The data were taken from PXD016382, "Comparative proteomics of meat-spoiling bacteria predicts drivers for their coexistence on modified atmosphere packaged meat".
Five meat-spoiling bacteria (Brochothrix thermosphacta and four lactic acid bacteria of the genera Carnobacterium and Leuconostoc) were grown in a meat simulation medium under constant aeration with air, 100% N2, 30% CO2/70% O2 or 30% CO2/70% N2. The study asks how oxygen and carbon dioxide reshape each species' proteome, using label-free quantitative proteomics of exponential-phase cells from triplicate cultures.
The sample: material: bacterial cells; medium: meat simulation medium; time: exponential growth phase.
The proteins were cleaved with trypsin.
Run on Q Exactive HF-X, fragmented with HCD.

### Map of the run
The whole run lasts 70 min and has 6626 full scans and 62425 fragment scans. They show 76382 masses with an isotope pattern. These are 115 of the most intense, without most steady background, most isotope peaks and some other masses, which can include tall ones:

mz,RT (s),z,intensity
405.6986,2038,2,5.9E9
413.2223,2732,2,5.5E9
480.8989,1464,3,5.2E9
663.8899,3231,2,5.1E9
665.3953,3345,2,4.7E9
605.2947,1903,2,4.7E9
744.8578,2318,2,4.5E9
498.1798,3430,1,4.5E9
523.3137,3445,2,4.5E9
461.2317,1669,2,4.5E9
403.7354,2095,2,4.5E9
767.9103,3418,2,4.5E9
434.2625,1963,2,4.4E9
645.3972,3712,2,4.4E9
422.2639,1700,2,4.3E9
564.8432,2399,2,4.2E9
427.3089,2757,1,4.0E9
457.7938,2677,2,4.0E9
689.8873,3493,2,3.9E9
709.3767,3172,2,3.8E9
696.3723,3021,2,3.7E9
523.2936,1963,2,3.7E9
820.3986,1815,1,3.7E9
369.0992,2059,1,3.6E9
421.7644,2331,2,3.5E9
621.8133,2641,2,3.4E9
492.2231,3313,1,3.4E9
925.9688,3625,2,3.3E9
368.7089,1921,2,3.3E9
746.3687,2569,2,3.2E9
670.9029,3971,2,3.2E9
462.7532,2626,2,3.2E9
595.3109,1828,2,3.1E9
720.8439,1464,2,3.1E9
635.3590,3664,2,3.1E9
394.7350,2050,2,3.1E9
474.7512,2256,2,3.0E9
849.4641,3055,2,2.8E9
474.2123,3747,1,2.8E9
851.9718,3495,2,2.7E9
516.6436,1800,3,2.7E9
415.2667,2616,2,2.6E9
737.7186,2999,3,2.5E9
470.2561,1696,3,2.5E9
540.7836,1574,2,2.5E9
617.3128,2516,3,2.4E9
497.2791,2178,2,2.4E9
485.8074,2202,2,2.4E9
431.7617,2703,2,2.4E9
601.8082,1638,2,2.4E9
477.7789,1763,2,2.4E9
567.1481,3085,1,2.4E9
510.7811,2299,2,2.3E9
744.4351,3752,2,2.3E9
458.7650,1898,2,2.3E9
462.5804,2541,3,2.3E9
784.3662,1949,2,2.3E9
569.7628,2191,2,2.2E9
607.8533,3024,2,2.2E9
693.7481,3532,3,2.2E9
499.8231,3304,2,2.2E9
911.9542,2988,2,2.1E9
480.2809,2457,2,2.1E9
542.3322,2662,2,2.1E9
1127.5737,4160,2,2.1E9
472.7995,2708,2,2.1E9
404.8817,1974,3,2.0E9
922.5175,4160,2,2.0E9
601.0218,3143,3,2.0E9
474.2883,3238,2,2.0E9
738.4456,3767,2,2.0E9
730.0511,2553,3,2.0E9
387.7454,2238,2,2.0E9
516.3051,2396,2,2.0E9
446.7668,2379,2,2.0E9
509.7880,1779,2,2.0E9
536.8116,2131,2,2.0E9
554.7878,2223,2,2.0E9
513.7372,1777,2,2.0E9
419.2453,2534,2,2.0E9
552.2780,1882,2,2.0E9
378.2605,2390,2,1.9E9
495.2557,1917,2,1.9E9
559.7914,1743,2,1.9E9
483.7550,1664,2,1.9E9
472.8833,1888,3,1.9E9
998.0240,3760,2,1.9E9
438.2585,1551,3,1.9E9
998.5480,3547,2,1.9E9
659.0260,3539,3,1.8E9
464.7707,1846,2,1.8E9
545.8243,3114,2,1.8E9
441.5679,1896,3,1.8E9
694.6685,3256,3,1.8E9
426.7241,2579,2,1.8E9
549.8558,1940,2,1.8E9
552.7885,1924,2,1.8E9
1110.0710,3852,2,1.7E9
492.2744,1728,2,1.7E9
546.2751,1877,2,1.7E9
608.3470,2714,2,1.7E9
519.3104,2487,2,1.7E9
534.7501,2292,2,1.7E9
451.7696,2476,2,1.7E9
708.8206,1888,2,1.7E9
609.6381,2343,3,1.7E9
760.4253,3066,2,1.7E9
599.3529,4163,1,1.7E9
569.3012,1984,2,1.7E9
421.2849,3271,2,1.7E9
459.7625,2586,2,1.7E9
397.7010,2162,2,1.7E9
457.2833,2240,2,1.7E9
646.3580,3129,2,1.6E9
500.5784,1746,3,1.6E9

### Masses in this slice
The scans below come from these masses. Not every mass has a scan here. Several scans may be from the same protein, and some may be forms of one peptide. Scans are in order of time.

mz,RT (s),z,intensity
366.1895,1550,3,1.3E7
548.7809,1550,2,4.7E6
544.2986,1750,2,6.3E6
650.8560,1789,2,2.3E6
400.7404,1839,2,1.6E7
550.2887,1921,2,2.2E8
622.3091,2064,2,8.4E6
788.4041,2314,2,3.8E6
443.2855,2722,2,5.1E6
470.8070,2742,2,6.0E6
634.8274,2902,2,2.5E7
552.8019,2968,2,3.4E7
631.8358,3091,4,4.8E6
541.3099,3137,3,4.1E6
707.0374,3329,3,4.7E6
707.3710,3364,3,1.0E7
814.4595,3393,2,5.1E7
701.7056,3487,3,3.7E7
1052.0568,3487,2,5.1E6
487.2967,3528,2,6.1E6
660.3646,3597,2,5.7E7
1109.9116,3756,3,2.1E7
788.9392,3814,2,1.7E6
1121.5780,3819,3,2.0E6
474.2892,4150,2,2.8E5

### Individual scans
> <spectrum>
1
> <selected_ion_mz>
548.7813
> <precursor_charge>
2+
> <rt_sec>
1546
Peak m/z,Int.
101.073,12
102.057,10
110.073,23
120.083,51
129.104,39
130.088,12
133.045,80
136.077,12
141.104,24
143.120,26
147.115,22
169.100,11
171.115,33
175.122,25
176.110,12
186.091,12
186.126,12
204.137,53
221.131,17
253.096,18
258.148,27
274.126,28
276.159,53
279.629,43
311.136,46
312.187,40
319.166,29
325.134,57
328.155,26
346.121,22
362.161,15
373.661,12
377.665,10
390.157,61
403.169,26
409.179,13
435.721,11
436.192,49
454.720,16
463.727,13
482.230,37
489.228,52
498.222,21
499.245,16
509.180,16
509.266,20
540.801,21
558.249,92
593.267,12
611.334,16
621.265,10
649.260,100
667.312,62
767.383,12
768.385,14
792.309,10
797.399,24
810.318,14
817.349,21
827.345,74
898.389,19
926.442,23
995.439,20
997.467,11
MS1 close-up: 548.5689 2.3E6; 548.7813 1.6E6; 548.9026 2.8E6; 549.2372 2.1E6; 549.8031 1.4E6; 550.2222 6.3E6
Best hit: VAEGEALDHR, probability 0.90
Assigned peaks:
312.187	y2
171.115	b2
143.120	a2
175.122	y1
797.399	y7
926.442	y8
110.073	imm(H)
499.245	y9++
454.720	y8-H2O++
611.334	y5
463.727	y8++
102.057	imm(E)

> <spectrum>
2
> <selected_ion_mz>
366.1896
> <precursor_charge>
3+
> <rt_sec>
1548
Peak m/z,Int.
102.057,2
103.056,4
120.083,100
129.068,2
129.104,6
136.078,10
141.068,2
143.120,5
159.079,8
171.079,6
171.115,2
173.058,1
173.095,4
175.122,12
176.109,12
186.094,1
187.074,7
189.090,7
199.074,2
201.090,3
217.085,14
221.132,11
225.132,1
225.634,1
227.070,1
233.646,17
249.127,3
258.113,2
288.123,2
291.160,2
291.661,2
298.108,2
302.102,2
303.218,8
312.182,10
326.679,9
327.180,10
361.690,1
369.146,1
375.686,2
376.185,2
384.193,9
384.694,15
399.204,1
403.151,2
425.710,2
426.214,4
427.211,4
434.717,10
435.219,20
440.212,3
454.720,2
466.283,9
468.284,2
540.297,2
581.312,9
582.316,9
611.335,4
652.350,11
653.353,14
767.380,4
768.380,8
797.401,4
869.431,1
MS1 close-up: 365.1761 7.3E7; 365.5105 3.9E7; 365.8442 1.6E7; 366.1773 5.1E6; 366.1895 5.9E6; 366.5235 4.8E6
The same neutral mass as scan 1, in a different charge state and at about the same time. Recurring here: that scan's b2, y1, y2, y5 and y7.
Best hit: VAEGEALDHR, probability 0.90
Assigned peaks:
175.122	y1
312.182	y2
143.120	a2
797.401	y7
427.211	y3
611.335	y5
102.057	imm(E)
454.720	y8-H2O++
540.297	y4
171.115	b2
361.690	y6-H2O++
399.204	y7++

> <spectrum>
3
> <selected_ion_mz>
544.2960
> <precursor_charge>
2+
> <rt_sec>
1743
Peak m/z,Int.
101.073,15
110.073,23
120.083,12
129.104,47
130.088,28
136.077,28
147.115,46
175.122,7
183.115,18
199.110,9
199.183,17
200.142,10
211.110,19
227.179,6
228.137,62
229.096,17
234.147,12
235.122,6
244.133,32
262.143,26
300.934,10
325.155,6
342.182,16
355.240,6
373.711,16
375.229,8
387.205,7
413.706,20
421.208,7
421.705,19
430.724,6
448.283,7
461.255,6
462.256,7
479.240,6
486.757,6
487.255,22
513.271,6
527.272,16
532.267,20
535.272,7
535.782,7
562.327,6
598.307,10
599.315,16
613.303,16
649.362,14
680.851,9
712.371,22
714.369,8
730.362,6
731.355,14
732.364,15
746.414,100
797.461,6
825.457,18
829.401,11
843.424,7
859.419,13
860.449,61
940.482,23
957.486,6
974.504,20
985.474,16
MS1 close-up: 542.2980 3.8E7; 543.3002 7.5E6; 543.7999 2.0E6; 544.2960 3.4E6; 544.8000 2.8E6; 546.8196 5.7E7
Best hit: INNPSNTLSK, probability 0.99
Assigned peaks:
746.414	y7
228.137	b2
129.104	y1-H2O
147.115	y1
130.088	y1-NH3
974.504	y9
211.110	b2-NH3
229.096	internal NN
373.711	y7++
342.182	b3
649.362	y6
234.147	y2
200.142	a2
843.424	y8-NH3
448.283	y4
535.782	precursor-NH3++
479.240	y9-NH3++
513.271	internal PSNTL
325.155	b3-NH3
957.486	y9-NH3
562.327	y5

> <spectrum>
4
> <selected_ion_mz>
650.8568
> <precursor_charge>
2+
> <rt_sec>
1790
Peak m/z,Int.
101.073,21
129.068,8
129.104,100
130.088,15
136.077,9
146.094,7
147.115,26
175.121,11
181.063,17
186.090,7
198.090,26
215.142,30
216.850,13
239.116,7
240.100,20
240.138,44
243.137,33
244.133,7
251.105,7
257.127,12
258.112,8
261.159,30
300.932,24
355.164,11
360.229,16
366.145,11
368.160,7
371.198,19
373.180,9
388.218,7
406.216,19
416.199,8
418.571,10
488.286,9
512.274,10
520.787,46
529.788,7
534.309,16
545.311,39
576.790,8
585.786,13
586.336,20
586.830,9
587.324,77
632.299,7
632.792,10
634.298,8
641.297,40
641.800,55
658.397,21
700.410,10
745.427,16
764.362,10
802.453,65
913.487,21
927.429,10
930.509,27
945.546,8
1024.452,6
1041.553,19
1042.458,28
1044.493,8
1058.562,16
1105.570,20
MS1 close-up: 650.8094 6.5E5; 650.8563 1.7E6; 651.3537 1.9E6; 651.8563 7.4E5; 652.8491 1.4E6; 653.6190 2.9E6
Best hit: IEQQGSLGQVNK, probability 0.99
Assigned peaks:
129.104	y1-H2O
802.453	y8
520.787	y10-H2O++
545.311	y5
243.137	b2
215.142	a2
261.159	y2
930.509	y9
147.115	y1
913.487	y9-NH3
101.073	imm(Q)
658.397	y6
1041.553	y10-NH3
371.198	b3
1058.562	y10
745.427	y7
360.229	y3
130.088	y1-NH3
488.286	y4
244.133	y2-NH3
529.788	y10++

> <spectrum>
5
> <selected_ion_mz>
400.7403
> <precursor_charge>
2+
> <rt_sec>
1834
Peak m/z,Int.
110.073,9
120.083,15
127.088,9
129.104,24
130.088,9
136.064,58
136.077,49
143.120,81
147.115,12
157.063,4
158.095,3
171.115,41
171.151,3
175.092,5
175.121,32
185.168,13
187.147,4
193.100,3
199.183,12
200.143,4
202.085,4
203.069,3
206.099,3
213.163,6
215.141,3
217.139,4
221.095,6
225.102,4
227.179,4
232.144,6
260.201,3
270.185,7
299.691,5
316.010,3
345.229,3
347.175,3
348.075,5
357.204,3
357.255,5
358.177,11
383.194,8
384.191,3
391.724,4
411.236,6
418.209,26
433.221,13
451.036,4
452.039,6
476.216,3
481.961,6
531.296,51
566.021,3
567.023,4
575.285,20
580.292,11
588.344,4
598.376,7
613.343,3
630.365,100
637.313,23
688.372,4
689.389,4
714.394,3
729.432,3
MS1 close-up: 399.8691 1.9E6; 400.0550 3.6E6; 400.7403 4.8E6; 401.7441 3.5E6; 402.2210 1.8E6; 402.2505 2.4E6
Best hit: AVVLNER, probability 0.99
Assigned peaks:
630.365	y5
143.120	a2
531.296	y4
171.115	b2
175.121	y1
418.209	y3
185.168	internal VL-CO
270.185	b3
213.163	internal VL
158.095	y1-NH3
613.343	y5-NH3
729.432	y6

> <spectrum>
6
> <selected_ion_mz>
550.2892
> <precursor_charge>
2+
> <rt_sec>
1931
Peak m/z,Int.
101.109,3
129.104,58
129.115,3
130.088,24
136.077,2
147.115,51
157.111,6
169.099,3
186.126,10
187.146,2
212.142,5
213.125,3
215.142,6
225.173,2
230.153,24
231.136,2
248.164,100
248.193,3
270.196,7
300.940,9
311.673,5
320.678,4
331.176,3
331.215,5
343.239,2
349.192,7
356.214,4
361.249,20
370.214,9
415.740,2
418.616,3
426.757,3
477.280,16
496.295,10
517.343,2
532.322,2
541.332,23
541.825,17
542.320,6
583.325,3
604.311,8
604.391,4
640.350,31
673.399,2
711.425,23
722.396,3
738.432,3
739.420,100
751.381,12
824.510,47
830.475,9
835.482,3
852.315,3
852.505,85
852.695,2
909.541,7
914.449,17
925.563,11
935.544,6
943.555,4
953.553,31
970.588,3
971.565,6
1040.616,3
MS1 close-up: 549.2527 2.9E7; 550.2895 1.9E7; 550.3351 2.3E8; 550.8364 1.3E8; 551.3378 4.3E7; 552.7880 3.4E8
Best hit: none found

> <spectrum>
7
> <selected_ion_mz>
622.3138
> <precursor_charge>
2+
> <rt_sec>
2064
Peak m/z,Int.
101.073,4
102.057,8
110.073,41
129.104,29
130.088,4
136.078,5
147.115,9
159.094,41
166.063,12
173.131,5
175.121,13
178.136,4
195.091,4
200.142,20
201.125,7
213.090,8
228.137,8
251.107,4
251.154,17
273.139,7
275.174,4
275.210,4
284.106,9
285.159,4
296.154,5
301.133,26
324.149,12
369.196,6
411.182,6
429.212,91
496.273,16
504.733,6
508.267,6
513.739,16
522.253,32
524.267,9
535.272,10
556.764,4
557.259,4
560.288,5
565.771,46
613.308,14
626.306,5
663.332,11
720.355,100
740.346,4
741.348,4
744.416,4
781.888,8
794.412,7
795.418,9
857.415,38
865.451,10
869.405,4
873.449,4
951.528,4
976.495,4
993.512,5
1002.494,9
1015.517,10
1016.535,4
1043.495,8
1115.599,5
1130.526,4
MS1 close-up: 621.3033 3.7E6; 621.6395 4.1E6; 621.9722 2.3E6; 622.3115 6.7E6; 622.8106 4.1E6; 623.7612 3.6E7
Best hit: ISWHGQSC(+57.02)IR, probability 0.99
Assigned peaks:
720.355	y6
429.212	y7++
565.771	y9++
110.073	imm(H)
159.094	imm(W)
857.415	y7
522.253	y8++
513.739	y8-NH3++
496.273	a4
613.308	precursor-H2O++
175.121	y1
324.149	internal WH
663.332	y5
535.272	y4
524.267	b4
1043.495	y8
201.125	b2
369.196	b3-H2O
411.182	internal SWH
296.154	internal WH-CO
173.131	a2
195.091	internal HG
557.259	y9-NH3++
101.073	imm(Q)
556.764	y9-H2O++
1130.526	y9

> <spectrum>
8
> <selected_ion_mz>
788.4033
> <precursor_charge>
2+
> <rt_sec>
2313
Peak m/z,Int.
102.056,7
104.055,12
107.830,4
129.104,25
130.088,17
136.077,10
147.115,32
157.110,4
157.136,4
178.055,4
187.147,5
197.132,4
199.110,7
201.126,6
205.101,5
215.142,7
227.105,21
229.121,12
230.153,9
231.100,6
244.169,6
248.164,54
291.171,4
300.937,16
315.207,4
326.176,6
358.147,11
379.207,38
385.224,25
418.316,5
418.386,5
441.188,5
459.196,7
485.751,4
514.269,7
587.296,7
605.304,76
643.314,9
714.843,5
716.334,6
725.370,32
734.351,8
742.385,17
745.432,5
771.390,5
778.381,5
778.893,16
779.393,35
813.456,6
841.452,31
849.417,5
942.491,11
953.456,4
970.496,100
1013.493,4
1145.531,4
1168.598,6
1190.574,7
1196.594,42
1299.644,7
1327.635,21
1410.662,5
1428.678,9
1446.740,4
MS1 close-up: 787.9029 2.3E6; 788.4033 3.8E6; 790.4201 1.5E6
Best hit: unidentified

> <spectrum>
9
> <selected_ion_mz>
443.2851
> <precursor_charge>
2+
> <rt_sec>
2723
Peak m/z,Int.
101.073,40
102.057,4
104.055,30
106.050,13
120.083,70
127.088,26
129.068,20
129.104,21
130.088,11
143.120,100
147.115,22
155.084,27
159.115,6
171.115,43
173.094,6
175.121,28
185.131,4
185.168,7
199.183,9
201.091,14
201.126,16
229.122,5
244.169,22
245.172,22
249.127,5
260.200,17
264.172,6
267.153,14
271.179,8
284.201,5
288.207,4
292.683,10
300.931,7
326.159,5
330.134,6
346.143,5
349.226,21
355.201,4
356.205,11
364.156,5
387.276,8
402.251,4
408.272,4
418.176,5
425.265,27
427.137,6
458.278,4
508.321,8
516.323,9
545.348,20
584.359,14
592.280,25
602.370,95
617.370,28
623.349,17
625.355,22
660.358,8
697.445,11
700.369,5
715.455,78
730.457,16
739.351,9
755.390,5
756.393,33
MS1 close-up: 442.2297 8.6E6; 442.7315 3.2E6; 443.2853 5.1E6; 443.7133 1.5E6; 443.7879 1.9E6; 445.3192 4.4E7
Best hit: GILGTGIVR, probability 0.80
Assigned peaks:
143.120	a2
602.370	y6
715.455	y7
171.115	b2
175.121	y1
349.226	y7-H2O++
545.348	y5
584.359	y6-H2O
697.445	y7-H2O
292.683	y6-H2O++
387.276	y3
264.172	y5-H2O++
284.201	b3

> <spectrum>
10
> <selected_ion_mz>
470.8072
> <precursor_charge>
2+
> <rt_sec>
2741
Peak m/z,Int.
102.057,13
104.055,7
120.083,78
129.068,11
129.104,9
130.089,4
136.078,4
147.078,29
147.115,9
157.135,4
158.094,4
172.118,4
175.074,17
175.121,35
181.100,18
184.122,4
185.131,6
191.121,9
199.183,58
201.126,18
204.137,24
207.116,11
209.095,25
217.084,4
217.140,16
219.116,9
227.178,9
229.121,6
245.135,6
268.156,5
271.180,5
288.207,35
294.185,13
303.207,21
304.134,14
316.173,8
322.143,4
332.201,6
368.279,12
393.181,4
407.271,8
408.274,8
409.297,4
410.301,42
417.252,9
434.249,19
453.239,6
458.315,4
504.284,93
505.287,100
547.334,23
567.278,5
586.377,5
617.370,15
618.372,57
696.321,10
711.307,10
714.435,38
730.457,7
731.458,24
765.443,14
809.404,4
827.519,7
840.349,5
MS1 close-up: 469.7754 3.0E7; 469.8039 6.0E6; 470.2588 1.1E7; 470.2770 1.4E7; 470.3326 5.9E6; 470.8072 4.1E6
Best hit: ILGAQIIGR, probability 0.85
Assigned peaks:
199.183	a2
714.435	y7
175.121	y1
227.178	b2
827.519	y8
586.377	y5
158.094	y1-NH3
458.315	y4
Looks chimeric with: SSFAIMVGK (2+, m/z 470.26): y1 147.115, b2 175.074, y2 204.137, y3 303.207, b3 322.143, b4 393.181, y4 434.249, y5 547.334, y6 618.372, y7 765.443

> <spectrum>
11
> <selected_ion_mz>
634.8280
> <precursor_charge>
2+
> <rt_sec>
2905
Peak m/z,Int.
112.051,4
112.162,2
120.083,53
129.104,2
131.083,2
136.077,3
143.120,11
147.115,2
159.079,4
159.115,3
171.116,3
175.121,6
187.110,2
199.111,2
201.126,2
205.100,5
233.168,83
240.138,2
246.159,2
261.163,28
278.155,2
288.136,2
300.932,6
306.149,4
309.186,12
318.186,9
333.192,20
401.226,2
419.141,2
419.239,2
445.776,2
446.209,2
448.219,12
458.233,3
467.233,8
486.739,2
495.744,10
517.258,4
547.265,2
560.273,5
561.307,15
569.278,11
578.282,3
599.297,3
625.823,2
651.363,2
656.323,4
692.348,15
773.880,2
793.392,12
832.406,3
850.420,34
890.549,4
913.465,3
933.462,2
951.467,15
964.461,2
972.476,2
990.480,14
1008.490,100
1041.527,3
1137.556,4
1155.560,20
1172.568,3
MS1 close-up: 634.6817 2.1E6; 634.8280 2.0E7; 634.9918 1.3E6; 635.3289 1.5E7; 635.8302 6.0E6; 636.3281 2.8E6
Best hit: IFGTGTMLDSAR, probability 0.99
Assigned peaks:
1008.490	y10
233.168	a2
120.083	imm(F)
850.420	y8
261.163	b2
1155.560	y11
333.192	y3
561.307	y5
951.467	y9
692.348	y6
990.480	y10-H2O
793.392	y7
448.219	y4
569.278	y11-H2O++
495.744	y10-H2O++
318.186	b3
467.233	y9-H2O++
175.121	y1
205.100	internal FG
306.149	internal FGT
1137.556	y11-H2O
159.079	internal GT
578.282	y11++
832.406	y8-H2O
246.159	y2
933.462	y9-H2O
625.823	precursor-H2O++
131.083	internal GT-CO
288.136	internal FGT-H2O
401.226	b4-H2O
419.239	b4

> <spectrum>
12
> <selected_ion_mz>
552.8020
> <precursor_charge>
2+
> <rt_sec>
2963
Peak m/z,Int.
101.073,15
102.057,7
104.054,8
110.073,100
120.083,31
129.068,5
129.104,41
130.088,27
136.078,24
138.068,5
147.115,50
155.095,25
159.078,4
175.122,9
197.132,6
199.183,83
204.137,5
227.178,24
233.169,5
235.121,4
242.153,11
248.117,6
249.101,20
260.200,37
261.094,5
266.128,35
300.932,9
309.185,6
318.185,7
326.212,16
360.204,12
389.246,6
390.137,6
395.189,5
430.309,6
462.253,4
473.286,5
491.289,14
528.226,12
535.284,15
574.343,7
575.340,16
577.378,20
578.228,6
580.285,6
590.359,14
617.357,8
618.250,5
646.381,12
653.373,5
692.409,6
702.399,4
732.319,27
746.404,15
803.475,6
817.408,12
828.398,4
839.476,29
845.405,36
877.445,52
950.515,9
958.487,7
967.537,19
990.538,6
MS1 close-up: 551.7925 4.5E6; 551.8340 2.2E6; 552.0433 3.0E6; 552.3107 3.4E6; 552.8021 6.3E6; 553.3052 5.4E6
Best hit: HQFDFGLIK, probability 0.99
Assigned peaks:
110.073	imm(H)
199.183	internal LI-CO
147.115	y1
129.104	y1-H2O
260.200	y2
845.405	b7
266.128	b2
120.083	imm(F)
839.476	y7
130.088	y1-NH3
732.319	b6
227.178	internal LI
249.101	b2-NH3
577.378	y5
967.537	y8
101.073	imm(Q)
817.408	a7
528.226	b4
950.515	y8-NH3
318.185	internal FGL
958.487	b8
692.409	y6
430.309	y4
248.117	b2-H2O
395.189	b3-H2O

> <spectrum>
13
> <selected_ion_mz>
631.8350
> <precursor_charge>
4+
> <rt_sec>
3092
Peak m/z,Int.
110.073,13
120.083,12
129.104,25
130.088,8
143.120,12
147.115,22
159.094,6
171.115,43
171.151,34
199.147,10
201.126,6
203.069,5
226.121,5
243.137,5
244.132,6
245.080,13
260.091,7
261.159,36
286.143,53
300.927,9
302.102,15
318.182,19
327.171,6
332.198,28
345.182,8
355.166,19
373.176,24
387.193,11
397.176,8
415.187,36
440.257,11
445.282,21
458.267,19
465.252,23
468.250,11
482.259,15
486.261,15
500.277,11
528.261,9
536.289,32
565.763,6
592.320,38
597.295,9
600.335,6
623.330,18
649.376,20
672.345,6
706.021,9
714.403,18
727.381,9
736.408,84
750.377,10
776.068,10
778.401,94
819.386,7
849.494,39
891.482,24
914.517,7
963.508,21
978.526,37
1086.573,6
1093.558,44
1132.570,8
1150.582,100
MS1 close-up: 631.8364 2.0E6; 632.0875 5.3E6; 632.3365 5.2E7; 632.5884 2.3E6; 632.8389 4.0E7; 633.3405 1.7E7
Best hit: VVPIHYNTFPLIHQDPEEFTK, probability 0.90
Assigned peaks:
592.320	b15+++
171.151	a2
536.289	b9++
129.104	y1-H2O
147.115	y1
110.073	imm(H)
120.083	imm(F)
776.068	y19+++
199.147	b2
750.377	y6
727.381	y12++
706.021	y17+++
528.261	internal IHYN
130.088	y1-NH3
565.763	y9++
327.171	y5++
Looks chimeric with: IGDELSIAFGNK (2+, m/z 632.34): b2 171.115, y2 261.159, b3 286.143, y3 318.182, b4 415.187, y4 465.252, y6 649.376, y7 736.408, y8 849.494

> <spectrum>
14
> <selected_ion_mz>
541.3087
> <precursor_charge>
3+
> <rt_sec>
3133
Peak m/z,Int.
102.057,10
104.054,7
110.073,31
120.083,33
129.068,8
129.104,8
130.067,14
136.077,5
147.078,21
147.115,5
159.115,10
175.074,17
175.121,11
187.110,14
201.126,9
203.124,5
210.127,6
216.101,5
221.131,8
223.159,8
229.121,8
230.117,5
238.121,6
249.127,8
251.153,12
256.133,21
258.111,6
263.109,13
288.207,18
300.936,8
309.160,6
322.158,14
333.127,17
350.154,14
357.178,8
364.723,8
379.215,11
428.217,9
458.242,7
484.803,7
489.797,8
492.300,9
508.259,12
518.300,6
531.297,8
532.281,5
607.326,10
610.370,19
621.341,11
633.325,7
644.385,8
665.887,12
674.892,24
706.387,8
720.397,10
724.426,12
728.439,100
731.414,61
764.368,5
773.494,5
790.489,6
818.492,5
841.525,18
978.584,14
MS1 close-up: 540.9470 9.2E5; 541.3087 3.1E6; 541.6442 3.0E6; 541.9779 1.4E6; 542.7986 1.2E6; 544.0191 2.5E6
Best hit: SSVEGAIHIPLTELR, probability 0.99
Assigned peaks:
728.439	y6
110.073	imm(H)
674.892	y12++
256.133	b3-H2O
147.078	a2
610.370	y11++
288.207	y2
841.525	y7
175.074	b2
978.584	y8
187.110	internal SV
665.887	y12-H2O++
251.153	internal IH
724.426	y13++
379.215	internal GAIH
175.121	y1
102.057	imm(E)
159.115	internal SV-CO
201.126	internal VE-CO
229.121	internal VE
129.068	internal GA
223.159	internal IH-CO
489.797	y8++
364.723	y6++
258.111	internal EGA
518.300	y4

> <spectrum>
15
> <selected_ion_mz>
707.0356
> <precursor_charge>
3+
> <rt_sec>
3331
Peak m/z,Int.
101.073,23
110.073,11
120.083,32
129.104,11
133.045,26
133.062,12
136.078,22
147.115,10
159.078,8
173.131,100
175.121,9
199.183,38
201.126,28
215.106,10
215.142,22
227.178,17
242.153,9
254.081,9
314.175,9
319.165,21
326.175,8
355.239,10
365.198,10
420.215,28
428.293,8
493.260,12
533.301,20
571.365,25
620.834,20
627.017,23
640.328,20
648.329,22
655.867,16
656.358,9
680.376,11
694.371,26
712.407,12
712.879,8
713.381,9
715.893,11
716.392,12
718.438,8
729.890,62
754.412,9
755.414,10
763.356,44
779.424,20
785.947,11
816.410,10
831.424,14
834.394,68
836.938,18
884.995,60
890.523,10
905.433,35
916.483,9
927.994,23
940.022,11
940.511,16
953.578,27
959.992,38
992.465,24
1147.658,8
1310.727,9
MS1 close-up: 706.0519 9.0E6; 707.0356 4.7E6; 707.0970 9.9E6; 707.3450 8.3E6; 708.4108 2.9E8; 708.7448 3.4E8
Best hit: SISGIM(+15.99)MGEHGLTAFPVLSR, probability 0.50; else SISGIMM(+15.99)GEHGLTAFPVLSR, probability 0.40
Same sequence; the site is what is uncertain.
Assigned peaks for the first candidate:
173.131	a2
959.992	y18++
120.083	imm(F)
201.126	b2
571.365	y5
927.994	y18-CH4SO++
831.424	y15++
110.073	imm(H)
890.523	y8
175.121	y1
916.483	y17++
718.438	y6
Looks chimeric with: GAVHQFKPDLFFAVDC(+57.02)SAADDLTGDK (4+, m/z 706.85): y1 147.115, y3 319.165, b4 365.198, y4 420.215, b5 493.260, y5 533.301, b6 640.328, y6 648.329, y7 763.356, y8 834.394, y9 905.433, y10 992.465

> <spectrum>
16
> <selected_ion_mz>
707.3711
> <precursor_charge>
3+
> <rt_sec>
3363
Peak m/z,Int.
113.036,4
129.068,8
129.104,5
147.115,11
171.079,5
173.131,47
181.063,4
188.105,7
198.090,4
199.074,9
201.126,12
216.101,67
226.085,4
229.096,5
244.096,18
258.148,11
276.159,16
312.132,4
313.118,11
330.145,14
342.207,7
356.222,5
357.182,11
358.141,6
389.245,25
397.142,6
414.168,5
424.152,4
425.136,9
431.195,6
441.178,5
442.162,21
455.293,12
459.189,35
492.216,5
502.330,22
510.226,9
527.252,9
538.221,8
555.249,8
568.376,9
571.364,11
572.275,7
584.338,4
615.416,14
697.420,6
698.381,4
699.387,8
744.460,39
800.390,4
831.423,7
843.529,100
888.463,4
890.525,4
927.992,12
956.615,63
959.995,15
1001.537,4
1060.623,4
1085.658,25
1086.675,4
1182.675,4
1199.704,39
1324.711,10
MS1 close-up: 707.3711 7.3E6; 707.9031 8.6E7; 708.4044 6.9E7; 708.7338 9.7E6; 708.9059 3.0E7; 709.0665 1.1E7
Best hit: SISGIM(+15.99)MGEHGLTAFPVLSR with an M+1 precursor, probability 0.25; else SISGIMM(+15.99)GEHGLTAFPVLSR with an M+1 precursor, probability 0.20
Same sequence; the site is what is uncertain.
Assigned peaks for the first candidate:
173.131	a2
959.995	y18++
201.126	b2
927.992	y18-CH4SO++
571.364	y5
831.423	y15++
890.525	y8
1060.623	y10

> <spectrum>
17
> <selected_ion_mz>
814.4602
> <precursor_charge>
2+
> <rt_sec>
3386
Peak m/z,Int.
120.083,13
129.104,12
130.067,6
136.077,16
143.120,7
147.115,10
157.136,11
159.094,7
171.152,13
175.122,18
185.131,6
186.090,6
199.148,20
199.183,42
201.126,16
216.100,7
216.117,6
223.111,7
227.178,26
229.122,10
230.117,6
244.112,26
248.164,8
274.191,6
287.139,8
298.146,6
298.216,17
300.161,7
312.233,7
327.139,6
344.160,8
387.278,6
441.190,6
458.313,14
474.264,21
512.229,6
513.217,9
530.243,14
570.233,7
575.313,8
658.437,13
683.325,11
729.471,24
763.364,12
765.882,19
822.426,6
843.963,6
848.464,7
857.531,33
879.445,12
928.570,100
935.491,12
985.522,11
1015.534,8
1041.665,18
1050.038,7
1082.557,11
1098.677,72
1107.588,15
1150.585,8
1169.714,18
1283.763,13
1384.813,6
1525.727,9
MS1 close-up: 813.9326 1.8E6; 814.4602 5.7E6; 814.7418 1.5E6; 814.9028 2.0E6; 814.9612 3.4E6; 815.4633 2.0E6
Best hit: GWTNAGIAQATVALVR, probability 0.99
Assigned peaks:
928.570	y9
1098.677	y11
857.531	y8
244.112	b2
729.471	y7
1169.714	y12
175.122	y1
1041.665	y10
201.126	internal TV
458.313	y4
530.243	b5
658.437	y6
1283.763	y13
683.325	b7-NH3
157.136	internal IA-CO
513.217	b5-NH3
344.160	internal TNAG
287.139	internal TNA
159.094	imm(W)
216.100	internal TN
570.233	b6-NH3
216.117	a2
387.278	y3
512.229	b5-H2O
274.191	y2
1384.813	y14
186.090	internal NA
441.190	b4-H2O
185.131	internal IA

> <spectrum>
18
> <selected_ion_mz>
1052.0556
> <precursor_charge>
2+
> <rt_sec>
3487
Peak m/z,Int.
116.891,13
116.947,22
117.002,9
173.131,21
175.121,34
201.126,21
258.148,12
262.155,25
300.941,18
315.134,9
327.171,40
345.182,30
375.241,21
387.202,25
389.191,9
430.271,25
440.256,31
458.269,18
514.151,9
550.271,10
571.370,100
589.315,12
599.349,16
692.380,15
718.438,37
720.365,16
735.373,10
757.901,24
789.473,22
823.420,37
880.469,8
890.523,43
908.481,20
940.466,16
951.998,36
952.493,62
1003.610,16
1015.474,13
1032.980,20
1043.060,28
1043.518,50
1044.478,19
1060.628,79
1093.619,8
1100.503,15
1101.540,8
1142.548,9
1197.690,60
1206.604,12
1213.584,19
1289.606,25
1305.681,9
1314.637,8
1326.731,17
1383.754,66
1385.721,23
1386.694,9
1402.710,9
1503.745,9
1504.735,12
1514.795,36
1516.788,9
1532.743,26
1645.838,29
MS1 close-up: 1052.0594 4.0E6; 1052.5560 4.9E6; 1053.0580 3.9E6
Best hit: SISGIMMGEHGLTAFPVLSR, probability 0.99
Assigned peaks:
571.370	y5
1060.628	y10
1383.754	y13
952.493	y18++ isotope
1197.690	y11
890.523	y8
327.171	b4-H2O
718.438	y6
823.420	y15++
951.998	y18++
1514.795	y14
175.121	y1
440.256	b5-H2O
345.182	b4
1645.838	y15
1043.060	precursor-H2O++
1532.743	b15
262.155	y2
430.271	a5
757.901	y14++
789.473	y7
173.131	a2
375.241	y3
201.126	b2
908.481	y17++
1213.584	b12
458.269	b5
1326.731	y12
599.349	y11++
1003.610	y9
1100.503	b11
692.380	y13++
589.315	b6
258.148	internal ISG
389.191	internal SGIM
1314.637	b13

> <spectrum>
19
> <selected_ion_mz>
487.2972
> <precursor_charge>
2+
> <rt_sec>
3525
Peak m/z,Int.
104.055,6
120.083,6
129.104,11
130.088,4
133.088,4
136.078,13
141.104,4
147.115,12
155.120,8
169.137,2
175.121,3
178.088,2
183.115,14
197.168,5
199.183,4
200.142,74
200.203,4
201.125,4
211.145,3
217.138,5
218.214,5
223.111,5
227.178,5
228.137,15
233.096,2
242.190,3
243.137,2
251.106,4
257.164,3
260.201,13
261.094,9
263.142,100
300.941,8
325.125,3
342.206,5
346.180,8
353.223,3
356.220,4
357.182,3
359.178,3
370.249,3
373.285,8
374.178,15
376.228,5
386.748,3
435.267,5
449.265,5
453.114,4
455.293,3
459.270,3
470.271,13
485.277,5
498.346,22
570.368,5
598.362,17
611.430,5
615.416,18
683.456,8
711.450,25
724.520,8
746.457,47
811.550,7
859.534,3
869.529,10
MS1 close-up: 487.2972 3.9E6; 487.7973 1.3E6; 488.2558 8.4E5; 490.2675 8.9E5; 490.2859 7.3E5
Best hit: NLMEIILK, probability 0.95
Assigned peaks:
200.142	a2
746.457	y6
615.416	y5
228.137	b2
374.178	internal LME
260.201	y2
147.115	y1
129.104	y1-H2O
373.285	y3
104.055	imm(M)
130.088	y1-NH3
356.220	internal EII
359.178	b3
242.190	y2-H2O

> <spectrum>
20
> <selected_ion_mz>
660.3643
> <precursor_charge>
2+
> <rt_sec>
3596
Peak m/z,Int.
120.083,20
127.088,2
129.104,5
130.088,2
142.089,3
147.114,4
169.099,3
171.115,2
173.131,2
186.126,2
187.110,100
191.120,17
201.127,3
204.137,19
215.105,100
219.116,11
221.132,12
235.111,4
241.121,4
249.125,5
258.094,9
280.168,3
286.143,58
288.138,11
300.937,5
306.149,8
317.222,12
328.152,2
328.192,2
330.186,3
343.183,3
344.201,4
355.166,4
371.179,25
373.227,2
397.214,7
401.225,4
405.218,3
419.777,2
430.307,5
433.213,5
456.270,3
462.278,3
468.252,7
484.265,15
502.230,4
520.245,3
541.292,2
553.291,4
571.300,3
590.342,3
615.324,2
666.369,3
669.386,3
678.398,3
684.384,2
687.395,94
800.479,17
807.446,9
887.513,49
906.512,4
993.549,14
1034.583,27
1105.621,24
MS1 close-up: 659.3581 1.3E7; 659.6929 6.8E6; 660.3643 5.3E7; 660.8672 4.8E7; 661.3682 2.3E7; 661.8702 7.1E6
Best hit: DVAFSLPC(+57.02)IIGK, probability 0.99
Assigned peaks:
187.110	a2
215.105	b2
687.395	y6
286.143	b3
887.513	y8
1034.583	y9
371.179	internal LPC(+57.02)
1105.621	y10
120.083	imm(F)
204.137	y2
800.479	y7
191.120	internal AF-CO
484.265	internal LPC(+57.02)I
317.222	y3
219.116	internal AF
288.138	internal AFS-H2O
258.094	internal PC(+57.02)
306.149	internal AFS
433.213	b4
129.104	y1-H2O
430.307	y4
147.114	y1
235.111	internal FS
344.201	y6++
520.245	b5
201.127	internal SL
405.218	a4
590.342	y5
173.131	internal SL-CO
171.115	internal VA
615.324	b6-H2O
130.088	y1-NH3
186.126	y2-H2O

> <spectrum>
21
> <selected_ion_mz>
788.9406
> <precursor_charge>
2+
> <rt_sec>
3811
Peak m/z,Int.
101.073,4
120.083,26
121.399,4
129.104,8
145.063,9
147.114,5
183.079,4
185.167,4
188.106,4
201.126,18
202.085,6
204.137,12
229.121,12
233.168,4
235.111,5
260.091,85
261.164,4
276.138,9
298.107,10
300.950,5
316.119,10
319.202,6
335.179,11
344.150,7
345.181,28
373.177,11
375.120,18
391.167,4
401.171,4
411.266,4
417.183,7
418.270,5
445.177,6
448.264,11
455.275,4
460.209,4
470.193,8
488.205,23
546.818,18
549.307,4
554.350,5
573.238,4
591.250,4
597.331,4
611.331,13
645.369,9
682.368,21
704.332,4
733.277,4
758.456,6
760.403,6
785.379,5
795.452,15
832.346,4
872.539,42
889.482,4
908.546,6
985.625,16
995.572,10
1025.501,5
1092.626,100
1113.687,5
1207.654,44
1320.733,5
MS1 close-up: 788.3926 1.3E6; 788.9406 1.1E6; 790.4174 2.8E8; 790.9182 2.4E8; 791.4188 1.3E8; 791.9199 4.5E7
Best hit: EADFQLPILMVTAK with an M+1 precursor, probability 0.99
Assigned peaks:
872.539	y8
120.083	imm(F)
201.126	y2-NH3
985.625	y9
298.107	b3-H2O
316.119	b3
645.369	y6-NH3
129.104	y1-H2O
758.456	y7-NH3
319.202	y3
445.177	b4-H2O
418.270	y4
1113.687	y10
147.114	y1
101.073	imm(Q)
591.250	b5
549.307	y5
573.238	b5-H2O
455.275	internal PILM
183.079	b2-H2O
391.167	internal DFQ
704.332	b6

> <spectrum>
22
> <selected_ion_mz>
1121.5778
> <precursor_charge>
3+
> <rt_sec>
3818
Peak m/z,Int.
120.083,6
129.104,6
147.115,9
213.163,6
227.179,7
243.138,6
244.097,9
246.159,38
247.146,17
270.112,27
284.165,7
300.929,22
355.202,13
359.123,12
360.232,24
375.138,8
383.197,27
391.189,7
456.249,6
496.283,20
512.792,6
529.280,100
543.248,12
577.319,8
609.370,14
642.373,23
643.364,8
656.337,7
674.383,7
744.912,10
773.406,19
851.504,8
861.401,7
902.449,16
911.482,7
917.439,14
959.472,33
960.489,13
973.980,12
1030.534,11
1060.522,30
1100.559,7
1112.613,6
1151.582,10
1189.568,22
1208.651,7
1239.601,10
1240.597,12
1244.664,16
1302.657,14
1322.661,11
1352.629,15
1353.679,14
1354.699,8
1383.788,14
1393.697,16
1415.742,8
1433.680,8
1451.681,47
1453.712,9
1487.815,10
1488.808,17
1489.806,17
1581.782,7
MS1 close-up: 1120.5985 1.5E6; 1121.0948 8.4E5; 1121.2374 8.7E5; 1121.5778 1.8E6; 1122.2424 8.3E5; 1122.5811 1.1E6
Best hit: no confident match

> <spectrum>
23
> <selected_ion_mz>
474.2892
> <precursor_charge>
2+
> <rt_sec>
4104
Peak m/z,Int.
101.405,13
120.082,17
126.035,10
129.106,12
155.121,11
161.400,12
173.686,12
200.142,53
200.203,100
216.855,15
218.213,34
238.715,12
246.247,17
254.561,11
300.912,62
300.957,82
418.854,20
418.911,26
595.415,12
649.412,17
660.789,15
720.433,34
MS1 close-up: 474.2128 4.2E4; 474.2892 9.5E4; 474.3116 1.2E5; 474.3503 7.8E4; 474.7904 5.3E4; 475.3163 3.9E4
Best hit: no confident match

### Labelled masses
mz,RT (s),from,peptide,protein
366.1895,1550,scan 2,VAEGEALDHR,L-lactate dehydrogenase (A0AAW9JLM7)
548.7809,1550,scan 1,VAEGEALDHR,L-lactate dehydrogenase (A0AAW9JLM7)
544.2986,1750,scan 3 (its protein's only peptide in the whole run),INNPSNTLSK,MDR family MFS transporter (A0AAW9K1N7) (rests on one peptide)
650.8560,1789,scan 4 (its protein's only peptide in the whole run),IEQQGSLGQVNK,PTS fructose transporter subunit IIB (A0AAW9JU79) (rests on one peptide)
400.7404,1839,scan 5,AVVLNER,L-lactate dehydrogenase (A0AAW9JLM7)
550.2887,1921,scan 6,unlabelled,-
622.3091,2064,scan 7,ISWHGQSC(+57.02)IR,UPF0173 metal-dependent hydrolase RAK27_06345 (A0AAW9K3F8)
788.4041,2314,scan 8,unlabelled,-
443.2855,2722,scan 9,GILGTGIVR (uncertain),"FAD-dependent oxidoreductase (A0AAW9K357), if the peptide is right"
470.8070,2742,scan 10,ILGAQIIGR,FAD-dependent oxidoreductase (A0AAW9K357)
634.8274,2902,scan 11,IFGTGTMLDSAR,L-lactate dehydrogenase (A0AAW9JLM7)
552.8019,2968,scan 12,HQFDFGLIK,UPF0173 metal-dependent hydrolase RAK27_06345 (A0AAW9K3F8)
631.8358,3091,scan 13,VVPIHYNTFPLIHQDPEEFTK,UPF0173 metal-dependent hydrolase RAK27_06345 (A0AAW9K3F8)
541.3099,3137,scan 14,SSVEGAIHIPLTELR,FAD-dependent oxidoreductase (A0AAW9K357)
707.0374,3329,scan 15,SISGIM(+15.99)MGEHGLTAFPVLSR (site uncertain),L-lactate dehydrogenase (A0AAW9JLM7)
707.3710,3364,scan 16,SISGIM(+15.99)MGEHGLTAFPVLSR with an M+1 precursor (only a guess),"L-lactate dehydrogenase (A0AAW9JLM7), if the peptide is right"
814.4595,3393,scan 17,GWTNAGIAQATVALVR,L-lactate dehydrogenase (A0AAW9JLM7)
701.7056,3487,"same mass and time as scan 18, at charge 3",SISGIMMGEHGLTAFPVLSR,L-lactate dehydrogenase (A0AAW9JLM7)
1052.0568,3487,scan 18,SISGIMMGEHGLTAFPVLSR,L-lactate dehydrogenase (A0AAW9JLM7)
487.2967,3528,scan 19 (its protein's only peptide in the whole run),NLMEIILK,Heme response regulator HssR (A0AAW9K5T0) (rests on one peptide)
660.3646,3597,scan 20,DVAFSLPC(+57.02)IIGK,L-lactate dehydrogenase (A0AAW9JLM7)
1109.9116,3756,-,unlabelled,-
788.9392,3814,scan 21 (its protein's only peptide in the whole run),EADFQLPILMVTAK with an M+1 precursor,Heme response regulator HssR (A0AAW9K5T0) (rests on one peptide)
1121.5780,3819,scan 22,unlabelled,-
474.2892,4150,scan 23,unlabelled,-

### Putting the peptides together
- Scans 1, 2, 5, 11, 15, 17, 18 and 20: 6 peptides of L-lactate dehydrogenase (RAK27_01340, A0AAW9JLM7). These scans cover residues 40-49, 147-158, 173-192, 232-254 and 272-283 of its 318 residues. Scan 16 may belong here too.
- Scans 7, 12 and 13: 3 peptides of UPF0173 metal-dependent hydrolase RAK27_06345 (RAK27_06345, A0AAW9K3F8). These scans cover residues 3-12, 95-103 and 188-208 of its 226 residues.
- Scans 10 and 14: 2 peptides of FAD-dependent oxidoreductase (RAK27_04325, A0AAW9K357). These scans cover residues 390-398 and 486-500 of its 558 residues. Scan 9 may belong here too.
- Scans 19 and 21: 2 peptides of Heme response regulator HssR (RAK27_14855, A0AAW9K5T0). These scans cover residues 15-22 and 69-82 of its 224 residues.